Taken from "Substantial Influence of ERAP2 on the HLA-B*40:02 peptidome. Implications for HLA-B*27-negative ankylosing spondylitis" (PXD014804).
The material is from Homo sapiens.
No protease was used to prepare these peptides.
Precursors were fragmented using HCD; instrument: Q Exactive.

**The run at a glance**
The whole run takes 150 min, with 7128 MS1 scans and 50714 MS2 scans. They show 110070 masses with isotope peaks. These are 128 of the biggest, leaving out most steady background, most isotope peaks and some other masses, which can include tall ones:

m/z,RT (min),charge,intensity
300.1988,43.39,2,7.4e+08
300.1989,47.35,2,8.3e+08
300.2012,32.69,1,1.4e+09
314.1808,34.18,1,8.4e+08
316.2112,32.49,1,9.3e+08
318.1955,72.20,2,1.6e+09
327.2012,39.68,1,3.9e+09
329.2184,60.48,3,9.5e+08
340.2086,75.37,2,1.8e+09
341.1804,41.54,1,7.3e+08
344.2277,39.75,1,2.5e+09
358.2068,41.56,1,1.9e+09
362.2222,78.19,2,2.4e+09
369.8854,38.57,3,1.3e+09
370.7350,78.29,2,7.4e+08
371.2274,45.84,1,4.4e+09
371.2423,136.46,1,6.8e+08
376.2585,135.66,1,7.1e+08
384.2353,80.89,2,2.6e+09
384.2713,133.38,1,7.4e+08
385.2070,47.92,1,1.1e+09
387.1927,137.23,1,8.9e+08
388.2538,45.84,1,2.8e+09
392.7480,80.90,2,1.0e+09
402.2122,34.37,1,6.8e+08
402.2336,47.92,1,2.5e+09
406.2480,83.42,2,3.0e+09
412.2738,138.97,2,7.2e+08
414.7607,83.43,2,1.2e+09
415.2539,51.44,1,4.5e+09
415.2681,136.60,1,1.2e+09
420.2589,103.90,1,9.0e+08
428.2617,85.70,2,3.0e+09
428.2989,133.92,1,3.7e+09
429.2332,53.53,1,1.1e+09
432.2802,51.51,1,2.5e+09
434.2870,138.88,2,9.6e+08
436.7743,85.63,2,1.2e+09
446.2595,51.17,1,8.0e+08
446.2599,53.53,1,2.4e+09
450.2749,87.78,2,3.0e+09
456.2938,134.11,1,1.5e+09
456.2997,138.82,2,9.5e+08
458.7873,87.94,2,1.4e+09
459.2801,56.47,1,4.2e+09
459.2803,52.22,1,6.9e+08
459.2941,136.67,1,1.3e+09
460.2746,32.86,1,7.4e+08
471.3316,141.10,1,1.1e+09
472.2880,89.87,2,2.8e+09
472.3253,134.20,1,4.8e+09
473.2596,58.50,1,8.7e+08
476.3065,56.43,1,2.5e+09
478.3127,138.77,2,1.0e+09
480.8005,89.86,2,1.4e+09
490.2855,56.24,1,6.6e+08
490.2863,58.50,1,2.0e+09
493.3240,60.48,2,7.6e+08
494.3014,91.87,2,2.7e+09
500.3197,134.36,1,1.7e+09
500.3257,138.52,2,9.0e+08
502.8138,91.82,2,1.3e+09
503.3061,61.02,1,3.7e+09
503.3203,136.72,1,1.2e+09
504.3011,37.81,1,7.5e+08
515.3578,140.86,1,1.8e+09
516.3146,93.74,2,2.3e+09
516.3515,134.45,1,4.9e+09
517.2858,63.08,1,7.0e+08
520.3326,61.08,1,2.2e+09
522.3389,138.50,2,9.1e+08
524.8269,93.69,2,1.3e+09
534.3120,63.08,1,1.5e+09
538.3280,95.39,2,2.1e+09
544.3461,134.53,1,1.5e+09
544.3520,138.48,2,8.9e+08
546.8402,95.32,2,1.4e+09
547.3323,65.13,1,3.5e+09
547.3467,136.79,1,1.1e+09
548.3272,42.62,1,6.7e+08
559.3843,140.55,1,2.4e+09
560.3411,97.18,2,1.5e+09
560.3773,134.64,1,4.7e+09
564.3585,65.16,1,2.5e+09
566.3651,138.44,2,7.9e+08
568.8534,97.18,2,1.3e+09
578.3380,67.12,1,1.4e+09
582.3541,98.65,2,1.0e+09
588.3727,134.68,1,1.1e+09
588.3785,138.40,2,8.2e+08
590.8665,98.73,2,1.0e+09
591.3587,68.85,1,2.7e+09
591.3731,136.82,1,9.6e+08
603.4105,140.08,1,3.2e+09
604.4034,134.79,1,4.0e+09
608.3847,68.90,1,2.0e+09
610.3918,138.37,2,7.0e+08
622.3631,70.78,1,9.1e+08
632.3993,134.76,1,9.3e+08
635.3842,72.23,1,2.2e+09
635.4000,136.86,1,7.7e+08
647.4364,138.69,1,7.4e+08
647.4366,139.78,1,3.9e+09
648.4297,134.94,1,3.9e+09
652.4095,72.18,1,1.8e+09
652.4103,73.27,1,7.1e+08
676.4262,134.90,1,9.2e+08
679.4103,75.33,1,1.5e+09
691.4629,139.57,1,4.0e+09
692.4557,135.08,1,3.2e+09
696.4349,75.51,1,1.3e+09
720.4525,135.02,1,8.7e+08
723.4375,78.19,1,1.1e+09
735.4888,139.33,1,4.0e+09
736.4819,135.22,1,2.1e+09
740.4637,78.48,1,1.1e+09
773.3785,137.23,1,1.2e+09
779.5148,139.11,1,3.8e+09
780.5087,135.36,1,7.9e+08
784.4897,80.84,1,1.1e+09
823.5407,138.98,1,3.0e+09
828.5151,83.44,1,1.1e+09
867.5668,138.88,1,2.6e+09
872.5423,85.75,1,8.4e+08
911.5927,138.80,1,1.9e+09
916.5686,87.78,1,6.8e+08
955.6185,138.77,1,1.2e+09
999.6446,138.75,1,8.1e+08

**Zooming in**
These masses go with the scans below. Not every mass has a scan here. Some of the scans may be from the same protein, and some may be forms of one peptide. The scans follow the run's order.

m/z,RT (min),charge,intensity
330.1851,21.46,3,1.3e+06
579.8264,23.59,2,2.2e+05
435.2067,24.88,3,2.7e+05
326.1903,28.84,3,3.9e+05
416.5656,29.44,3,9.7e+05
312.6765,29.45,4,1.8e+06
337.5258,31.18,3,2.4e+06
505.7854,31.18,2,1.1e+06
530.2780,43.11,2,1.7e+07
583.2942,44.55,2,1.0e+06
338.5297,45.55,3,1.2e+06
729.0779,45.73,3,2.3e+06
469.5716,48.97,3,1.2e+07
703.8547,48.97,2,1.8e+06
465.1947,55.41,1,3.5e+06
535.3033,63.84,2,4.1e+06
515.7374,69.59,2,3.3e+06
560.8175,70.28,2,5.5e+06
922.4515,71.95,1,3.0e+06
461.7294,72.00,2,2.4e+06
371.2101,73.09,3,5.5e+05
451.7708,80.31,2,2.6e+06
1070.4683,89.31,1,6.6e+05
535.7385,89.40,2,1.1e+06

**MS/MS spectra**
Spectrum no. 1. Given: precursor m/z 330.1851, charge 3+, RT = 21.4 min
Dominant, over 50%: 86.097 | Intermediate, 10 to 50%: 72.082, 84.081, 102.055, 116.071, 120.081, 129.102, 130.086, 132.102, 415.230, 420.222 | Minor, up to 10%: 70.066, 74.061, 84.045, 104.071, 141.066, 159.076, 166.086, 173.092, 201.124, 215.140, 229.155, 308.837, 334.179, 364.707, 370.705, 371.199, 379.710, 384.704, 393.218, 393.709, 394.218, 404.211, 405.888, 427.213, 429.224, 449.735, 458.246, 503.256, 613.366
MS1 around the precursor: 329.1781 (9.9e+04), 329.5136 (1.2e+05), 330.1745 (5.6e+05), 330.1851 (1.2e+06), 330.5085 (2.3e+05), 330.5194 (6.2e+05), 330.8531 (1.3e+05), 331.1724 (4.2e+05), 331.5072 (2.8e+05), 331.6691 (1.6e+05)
Candidate peptides: {"AEREKAATL": 0.60}
Ion assignments: 86.097 is imm(L/I), 420.222 is b8-H2O 2+, 132.102 is y1, 84.081 is imm(K-NH3), 102.055 is imm(E), 84.045 is imm(E-H2O), 334.179 is b6-H2O 2+, 173.092 is a2, 74.061 is imm(T), 429.224 is b8 2+, 215.140 is y2-H2O

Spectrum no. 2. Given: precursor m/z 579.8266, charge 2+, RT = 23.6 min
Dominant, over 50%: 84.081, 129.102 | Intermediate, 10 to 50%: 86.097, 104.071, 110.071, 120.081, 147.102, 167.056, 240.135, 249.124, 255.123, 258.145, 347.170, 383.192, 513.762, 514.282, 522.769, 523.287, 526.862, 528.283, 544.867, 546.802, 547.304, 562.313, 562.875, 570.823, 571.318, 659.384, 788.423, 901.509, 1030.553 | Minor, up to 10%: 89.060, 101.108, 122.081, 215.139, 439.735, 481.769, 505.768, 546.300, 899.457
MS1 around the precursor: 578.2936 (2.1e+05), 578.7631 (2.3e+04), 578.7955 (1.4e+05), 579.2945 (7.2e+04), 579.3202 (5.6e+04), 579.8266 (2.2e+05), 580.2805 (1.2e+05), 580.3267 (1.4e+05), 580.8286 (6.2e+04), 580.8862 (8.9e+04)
Candidate peptides: {"KEIEDRQKL": 0.99}
Ion assignments: 84.081 is imm(K-NH3), 901.509 is y7, 571.318 is p-NH3 2+, 514.282 is b8 2+, 1030.553 is y8, 240.135 is b2-H2O, 788.423 is y6, 570.823 is p-H2O 2+, 86.097 is imm(L/I), 258.145 is b2, 659.384 is y5, 101.108 is a1, 899.457 is b7, 505.768 is b8-NH3 2+

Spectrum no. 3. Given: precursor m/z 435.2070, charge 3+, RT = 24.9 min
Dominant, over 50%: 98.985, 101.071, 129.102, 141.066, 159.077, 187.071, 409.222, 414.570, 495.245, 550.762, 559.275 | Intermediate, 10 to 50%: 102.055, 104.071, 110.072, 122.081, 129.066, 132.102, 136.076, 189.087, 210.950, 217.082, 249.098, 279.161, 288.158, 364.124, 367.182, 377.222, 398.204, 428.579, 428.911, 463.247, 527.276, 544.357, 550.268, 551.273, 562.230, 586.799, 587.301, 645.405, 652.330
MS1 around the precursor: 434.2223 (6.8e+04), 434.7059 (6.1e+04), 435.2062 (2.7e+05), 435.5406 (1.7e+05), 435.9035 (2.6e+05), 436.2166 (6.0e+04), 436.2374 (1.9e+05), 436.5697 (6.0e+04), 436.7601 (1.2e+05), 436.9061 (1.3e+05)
Candidate peptides: {"GEQGDIEPRRM(+15.99)": 0.90}
Ion assignments: 559.275 is y9 2+, 159.077 is a2, 495.245 is y8 2+, 101.071 is imm(Q), 187.071 is b2, 550.762 is y9-NH3 2+, 409.222 is y6 2+, 527.276 is y9-CH4SO 2+, 288.158 is y4 2+, 463.247 is y8-CH4SO 2+, 550.268 is y9-H2O 2+, 102.055 is imm(E), 377.222 is y6-CH4SO 2+

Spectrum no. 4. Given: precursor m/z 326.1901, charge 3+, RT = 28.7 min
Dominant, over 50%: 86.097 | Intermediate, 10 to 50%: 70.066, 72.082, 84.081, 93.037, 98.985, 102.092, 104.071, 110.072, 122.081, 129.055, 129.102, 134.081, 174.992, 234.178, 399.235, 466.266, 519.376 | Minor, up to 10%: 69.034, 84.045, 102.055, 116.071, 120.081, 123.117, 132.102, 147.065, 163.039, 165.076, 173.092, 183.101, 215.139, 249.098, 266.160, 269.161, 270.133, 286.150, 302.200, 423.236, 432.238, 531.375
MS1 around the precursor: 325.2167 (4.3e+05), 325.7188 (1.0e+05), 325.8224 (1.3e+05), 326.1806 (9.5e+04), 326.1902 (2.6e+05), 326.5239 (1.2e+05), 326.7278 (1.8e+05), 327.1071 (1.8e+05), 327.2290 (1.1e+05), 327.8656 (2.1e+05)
Candidate peptides: no confident match

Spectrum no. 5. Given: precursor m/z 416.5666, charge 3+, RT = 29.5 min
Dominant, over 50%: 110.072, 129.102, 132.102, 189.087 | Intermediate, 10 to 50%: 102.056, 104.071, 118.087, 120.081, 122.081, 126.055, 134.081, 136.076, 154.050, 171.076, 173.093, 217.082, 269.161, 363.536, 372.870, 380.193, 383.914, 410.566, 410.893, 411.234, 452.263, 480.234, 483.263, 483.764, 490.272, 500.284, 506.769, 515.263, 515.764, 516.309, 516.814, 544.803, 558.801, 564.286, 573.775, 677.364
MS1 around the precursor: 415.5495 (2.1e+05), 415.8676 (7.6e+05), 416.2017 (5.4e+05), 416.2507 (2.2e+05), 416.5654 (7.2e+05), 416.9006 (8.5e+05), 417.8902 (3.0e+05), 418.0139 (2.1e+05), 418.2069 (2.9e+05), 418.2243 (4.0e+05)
Candidate peptides: {"SEKHVRLEHL": 0.90}
Ion assignments: 189.087 is a2, 110.072 is imm(H), 132.102 is y1, 217.082 is b2, 452.263 is y7 2+, 558.801 is b9 2+, 516.814 is y8 2+ isotope, 516.309 is y8 2+, 410.893 is p-NH3 3+, 490.272 is b8 2+, 102.056 is imm(E), 173.093 is b3 2+, 380.193 is y3-H2O, 410.566 is p-H2O 3+, 269.161 is y2

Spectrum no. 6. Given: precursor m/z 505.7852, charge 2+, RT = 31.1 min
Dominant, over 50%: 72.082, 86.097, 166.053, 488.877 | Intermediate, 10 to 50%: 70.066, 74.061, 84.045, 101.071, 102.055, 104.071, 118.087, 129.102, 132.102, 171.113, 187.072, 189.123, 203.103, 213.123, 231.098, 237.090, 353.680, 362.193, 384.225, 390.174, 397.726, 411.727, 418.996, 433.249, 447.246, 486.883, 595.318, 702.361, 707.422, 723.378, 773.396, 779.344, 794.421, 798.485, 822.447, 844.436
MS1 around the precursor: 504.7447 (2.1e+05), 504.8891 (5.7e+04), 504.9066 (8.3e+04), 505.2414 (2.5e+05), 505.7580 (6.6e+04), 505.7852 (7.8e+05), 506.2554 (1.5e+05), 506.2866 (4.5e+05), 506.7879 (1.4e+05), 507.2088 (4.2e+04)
Candidate peptides: {"TEKHVQVAV": 0.98}
Ion assignments: 72.082 is imm(V), 189.123 is y2, 447.246 is b8 2+, 411.727 is b7 2+, 362.193 is b6 2+, 118.087 is y1, 723.378 is b6, 203.103 is a2, 101.071 is imm(Q), 231.098 is b2, 822.447 is b7, 595.318 is b5, 84.045 is imm(E-H2O), 171.113 is y2-H2O, 353.680 is b6-NH3 2+, 74.061 is a1, 102.055 is imm(E)

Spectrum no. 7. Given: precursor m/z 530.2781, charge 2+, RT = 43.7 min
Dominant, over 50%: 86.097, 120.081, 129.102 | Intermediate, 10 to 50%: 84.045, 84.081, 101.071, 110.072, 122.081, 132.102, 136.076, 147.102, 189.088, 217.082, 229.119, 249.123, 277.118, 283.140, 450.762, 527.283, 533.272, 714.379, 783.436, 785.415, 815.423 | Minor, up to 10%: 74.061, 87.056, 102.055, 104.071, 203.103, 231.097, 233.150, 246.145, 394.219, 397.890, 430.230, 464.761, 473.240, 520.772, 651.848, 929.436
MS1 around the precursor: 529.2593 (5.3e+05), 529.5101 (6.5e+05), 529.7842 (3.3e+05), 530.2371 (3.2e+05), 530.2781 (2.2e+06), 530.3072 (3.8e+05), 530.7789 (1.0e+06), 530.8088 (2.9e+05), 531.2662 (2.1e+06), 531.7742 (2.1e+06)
Candidate peptides: {"FEKQPPSNL": 0.99}
Ion assignments: 86.097 is imm(L/I), 120.081 is imm(F), 249.123 is a2, 527.283 is y5, 277.118 is b2, 132.102 is y1, 533.272 is b4, 84.081 is imm(K-NH3), 783.436 is y7, 101.071 is imm(Q), 229.119 is y2-NH3, 84.045 is imm(E-H2O), 102.055 is imm(E), 246.145 is y2, 87.056 is imm(N), 430.230 is y4

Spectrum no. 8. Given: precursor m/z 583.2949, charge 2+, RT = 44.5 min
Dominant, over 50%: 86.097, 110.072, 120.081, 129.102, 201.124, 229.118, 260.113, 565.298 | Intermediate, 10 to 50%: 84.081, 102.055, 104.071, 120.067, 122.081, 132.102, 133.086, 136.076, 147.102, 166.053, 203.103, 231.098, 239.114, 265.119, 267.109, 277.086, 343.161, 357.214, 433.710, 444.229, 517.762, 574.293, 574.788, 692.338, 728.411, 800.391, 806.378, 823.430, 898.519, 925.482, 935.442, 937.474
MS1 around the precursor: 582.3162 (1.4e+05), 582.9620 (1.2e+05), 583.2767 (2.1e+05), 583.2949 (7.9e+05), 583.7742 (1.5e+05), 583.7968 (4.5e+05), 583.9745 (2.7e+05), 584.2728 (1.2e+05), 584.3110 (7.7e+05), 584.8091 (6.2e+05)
Candidate peptides: {"VENPQTHEVL": 0.90}
Ion assignments: 86.097 is imm(L/I), 229.118 is b2, 110.072 is imm(H), 201.124 is a2, 823.430 is y7, 937.474 is y8, 102.055 is imm(E), 132.102 is y1, 574.788 is p-NH3 2+, 806.378 is b7, 343.161 is b3, 574.293 is p-H2O 2+, 692.338 is internal PQTHEV

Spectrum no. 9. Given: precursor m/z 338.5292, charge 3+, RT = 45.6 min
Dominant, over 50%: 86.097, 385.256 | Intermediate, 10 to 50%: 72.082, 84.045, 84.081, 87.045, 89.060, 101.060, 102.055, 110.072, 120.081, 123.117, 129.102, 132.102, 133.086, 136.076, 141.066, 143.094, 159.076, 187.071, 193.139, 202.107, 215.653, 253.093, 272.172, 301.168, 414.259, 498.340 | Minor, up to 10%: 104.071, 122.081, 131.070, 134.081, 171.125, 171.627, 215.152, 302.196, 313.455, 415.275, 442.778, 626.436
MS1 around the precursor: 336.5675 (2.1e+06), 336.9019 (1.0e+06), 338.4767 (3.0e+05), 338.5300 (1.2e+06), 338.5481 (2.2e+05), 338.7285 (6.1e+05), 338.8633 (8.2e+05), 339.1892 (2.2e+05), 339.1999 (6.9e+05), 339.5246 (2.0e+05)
Candidate peptides: {"GESNKIPRL": 0.99}
Ion assignments: 86.097 is imm(L/I), 385.256 is y3, 159.076 is a2, 84.081 is imm(K-NH3), 187.071 is b2, 414.259 is y7 2+, 102.055 is imm(E), 132.102 is y1, 498.340 is y4, 84.045 is imm(E-H2O), 626.436 is y5

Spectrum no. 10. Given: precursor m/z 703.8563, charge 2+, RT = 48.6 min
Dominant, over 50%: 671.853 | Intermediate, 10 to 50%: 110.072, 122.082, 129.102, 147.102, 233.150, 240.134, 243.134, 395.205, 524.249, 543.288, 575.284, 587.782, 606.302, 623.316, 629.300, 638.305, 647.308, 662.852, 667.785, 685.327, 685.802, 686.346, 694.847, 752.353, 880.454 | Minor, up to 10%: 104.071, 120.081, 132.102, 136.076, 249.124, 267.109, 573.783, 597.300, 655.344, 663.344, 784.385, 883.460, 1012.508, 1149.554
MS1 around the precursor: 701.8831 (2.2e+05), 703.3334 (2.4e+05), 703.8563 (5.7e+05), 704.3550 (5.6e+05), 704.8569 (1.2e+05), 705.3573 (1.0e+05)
Candidate peptides: {"KEHEVEKM(+15.99)FTL": 0.99}
Ion assignments: 671.853 is p-CH4SO 2+, 638.305 is b10 2+, 694.847 is p-H2O 2+, 575.284 is y9 2+, 587.782 is b9 2+, 752.353 is b6, 623.316 is b5, 524.249 is b4, 233.150 is y2, 880.454 is b7, 240.134 is b2-H2O, 629.300 is b10-H2O 2+, 395.205 is b3, 543.288 is y9-CH4SO 2+, 110.072 is imm(H), 883.460 is y7, 267.109 is internal EH, 1149.554 is y9, 784.385 is y6, 132.102 is y1, 249.124 is internal FT, 655.344 is y5, 120.081 is imm(F), 1012.508 is y8

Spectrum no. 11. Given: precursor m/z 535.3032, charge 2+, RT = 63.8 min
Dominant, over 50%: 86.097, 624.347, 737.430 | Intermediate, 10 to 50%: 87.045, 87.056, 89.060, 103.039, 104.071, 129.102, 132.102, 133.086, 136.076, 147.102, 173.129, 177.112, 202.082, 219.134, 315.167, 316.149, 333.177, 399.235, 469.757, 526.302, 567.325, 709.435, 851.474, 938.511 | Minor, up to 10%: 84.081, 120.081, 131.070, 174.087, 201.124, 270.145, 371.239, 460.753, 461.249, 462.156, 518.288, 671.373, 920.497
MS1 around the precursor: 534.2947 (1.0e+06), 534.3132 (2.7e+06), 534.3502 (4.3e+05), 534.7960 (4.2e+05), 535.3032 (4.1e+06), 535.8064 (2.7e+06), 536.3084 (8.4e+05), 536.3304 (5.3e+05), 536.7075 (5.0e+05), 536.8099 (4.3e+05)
Candidate peptides: {"RELPAGINSI": 0.99}
Ion assignments: 86.097 is imm(L/I), 737.430 is b7, 624.347 is b6, 851.474 is b8, 219.134 is y2, 132.102 is y1, 202.082 is internal NS, 709.435 is a7, 399.235 is b3, 567.325 is b5, 315.167 is y3-H2O, 469.757 is b9 2+, 87.056 is imm(N), 526.302 is p-H2O 2+, 316.149 is y3-NH3, 938.511 is b9, 333.177 is y3, 201.124 is y2-H2O, 460.753 is b9-H2O 2+, 371.239 is a3, 174.087 is internal NS-CO, 920.497 is b9-H2O, 671.373 is y7

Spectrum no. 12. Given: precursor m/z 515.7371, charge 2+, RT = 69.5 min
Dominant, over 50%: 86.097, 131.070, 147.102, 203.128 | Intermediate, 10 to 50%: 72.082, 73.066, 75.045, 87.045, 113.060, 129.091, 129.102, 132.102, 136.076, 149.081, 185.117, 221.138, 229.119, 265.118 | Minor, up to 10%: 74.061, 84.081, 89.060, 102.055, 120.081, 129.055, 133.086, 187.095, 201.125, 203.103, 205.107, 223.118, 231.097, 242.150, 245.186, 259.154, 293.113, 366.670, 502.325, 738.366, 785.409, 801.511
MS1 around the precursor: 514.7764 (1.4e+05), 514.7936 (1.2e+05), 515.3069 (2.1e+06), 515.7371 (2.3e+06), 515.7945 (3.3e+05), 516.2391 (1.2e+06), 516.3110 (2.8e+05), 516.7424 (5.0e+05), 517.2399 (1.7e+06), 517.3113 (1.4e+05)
Candidate peptides: {"YEFDTKDL": 0.80}
Ion assignments: 86.097 is imm(L/I), 132.102 is y1, 136.076 is imm(Y), 229.119 is y2-H2O, 265.118 is a2, 120.081 is imm(F), 84.081 is imm(K-NH3), 293.113 is b2, 74.061 is imm(T), 738.366 is y6, 102.055 is imm(E)

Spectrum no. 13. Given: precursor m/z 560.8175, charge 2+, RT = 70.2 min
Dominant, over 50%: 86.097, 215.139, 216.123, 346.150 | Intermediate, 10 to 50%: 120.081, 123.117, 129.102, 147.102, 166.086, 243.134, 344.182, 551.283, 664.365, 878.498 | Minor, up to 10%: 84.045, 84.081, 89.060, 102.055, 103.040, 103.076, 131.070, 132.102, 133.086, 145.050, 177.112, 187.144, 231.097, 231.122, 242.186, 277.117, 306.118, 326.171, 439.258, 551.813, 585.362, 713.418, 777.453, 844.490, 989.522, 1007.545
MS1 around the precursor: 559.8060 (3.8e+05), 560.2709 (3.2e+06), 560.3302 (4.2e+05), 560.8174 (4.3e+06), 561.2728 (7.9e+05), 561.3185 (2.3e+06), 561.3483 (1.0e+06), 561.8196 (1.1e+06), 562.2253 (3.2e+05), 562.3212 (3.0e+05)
Candidate peptides: {"IETIIKEQF": 0.99}
Ion assignments: 86.097 is imm(L/I), 215.139 is a2, 243.134 is b2, 878.498 is y7, 664.365 is y5, 551.283 is y4, 120.081 is imm(F), 166.086 is y1, 344.182 is b3, 326.171 is b3-H2O, 777.453 is y6, 84.045 is imm(E-H2O), 242.186 is internal IK, 231.097 is internal ET, 102.055 is imm(E), 439.258 is b4-H2O, 989.522 is y8-H2O, 84.081 is imm(K-NH3), 1007.545 is y8, 277.117 is y2-NH3, 551.813 is p-H2O 2+

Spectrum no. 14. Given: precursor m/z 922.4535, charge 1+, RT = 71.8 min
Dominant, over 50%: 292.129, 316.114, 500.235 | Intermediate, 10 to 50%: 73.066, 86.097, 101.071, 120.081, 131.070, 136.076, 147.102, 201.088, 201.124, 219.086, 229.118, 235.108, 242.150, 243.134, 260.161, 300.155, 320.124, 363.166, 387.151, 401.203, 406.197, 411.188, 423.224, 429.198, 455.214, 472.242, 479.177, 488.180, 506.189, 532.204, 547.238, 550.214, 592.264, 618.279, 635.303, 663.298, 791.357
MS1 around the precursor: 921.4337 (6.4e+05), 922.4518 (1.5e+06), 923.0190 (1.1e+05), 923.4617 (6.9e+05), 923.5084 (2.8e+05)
Candidate peptides: {"AEDIAYQL": 0.90, "GEELAYQL": 0.05}
Another sequence also explains some of the peaks.
Ion assignments, taking the likeliest candidate: 316.114 is b3, 500.235 is b5, 429.198 is b4, 260.161 is y2, 401.203 is a4, 663.298 is b6, 472.242 is a5, 86.097 is imm(L/I), 423.224 is y3, 136.076 is imm(Y), 300.155 is internal DIA, 363.166 is internal AYQ, 242.150 is y2-H2O, 635.303 is a6, 101.071 is imm(Q), 201.088 is b2, 411.188 is b4-H2O, 791.357 is b7

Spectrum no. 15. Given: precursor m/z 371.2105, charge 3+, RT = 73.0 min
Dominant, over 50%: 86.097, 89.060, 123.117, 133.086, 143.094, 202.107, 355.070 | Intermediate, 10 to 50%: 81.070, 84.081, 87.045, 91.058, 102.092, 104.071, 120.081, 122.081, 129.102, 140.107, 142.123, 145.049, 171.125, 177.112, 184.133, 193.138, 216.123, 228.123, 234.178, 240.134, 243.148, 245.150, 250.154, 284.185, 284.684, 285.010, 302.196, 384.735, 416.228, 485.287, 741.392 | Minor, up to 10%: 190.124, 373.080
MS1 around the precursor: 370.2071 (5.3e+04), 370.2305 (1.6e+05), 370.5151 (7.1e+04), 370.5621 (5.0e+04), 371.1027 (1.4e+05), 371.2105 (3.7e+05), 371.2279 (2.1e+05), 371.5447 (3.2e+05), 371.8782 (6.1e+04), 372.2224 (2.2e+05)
Candidate peptides: {"IEKPDIHFL": 0.90}
Ion assignments: 86.097 is imm(L/I), 177.112 is b3-H2O 2+, 120.081 is imm(F), 741.392 is y6, 84.081 is imm(K-NH3), 416.228 is y3

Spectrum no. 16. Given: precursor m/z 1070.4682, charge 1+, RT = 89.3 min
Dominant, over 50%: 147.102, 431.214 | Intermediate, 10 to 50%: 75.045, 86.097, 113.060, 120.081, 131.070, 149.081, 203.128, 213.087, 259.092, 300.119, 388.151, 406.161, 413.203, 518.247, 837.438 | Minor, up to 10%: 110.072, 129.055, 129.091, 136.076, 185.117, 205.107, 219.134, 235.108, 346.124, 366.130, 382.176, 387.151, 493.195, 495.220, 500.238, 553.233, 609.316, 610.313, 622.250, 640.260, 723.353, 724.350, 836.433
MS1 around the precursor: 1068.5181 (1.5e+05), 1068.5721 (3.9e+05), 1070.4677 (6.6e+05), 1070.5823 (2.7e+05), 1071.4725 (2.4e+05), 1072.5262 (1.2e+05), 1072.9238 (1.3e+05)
Candidate peptides: {"EEFFSPDSL": 0.99}
Ion assignments: 431.214 is y4, 518.247 is y5, 120.081 is imm(F), 213.087 is internal PD, 300.119 is internal SPD, 413.203 is y4-H2O, 406.161 is b3, 86.097 is imm(L/I), 259.092 is b2, 622.250 is b5-H2O, 387.151 is internal SPDS, 382.176 is internal FFS, 500.238 is y5-H2O, 640.260 is b5, 235.108 is internal FS, 219.134 is y2, 553.233 is b4

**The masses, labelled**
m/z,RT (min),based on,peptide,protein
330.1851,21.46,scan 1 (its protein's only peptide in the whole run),AEREKAATL (uncertain),"TUFT1, if the peptide is right (rests on one peptide)"
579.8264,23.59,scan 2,KEIEDRQKL,UTP3
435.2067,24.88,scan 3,GEQGDIEPRRM(+15.99),G3BP1
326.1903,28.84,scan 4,unknown,-
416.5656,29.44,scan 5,SEKHVRLEHL,FBXL3
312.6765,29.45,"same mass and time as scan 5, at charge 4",SEKHVRLEHL,FBXL3
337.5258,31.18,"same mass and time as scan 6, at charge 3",TEKHVQVAV,SKP2
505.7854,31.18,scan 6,TEKHVQVAV,SKP2
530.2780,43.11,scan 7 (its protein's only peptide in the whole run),FEKQPPSNL,EBF2 (or a close relative) (rests on one peptide)
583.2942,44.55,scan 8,VENPQTHEVL,GMPPA
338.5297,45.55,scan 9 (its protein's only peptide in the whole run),GESNKIPRL,SRGN (rests on one peptide)
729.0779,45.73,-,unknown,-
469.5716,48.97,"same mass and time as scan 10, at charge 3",KEHEVEKM(+15.99)FTL,VPS33A
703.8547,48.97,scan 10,KEHEVEKM(+15.99)FTL,VPS33A
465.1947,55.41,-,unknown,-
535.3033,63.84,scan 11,RELPAGINSI,POLR2B
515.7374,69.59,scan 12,YEFDTKDL (uncertain),"HM13, if the peptide is right"
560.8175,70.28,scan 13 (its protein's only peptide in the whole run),IETIIKEQF,YEATS2 (rests on one peptide)
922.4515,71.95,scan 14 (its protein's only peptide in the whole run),AEDIAYQL,PHB1 (rests on one peptide)
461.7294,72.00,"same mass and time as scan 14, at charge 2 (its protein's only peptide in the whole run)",AEDIAYQL,PHB1 (rests on one peptide)
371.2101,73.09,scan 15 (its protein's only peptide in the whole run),IEKPDIHFL,SIGLEC5 (or a close relative) (rests on one peptide)
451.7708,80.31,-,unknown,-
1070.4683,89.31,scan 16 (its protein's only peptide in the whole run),EEFFSPDSL,ZBTB5 (rests on one peptide)
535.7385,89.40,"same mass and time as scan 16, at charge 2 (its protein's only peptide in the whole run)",EEFFSPDSL,ZBTB5 (rests on one peptide)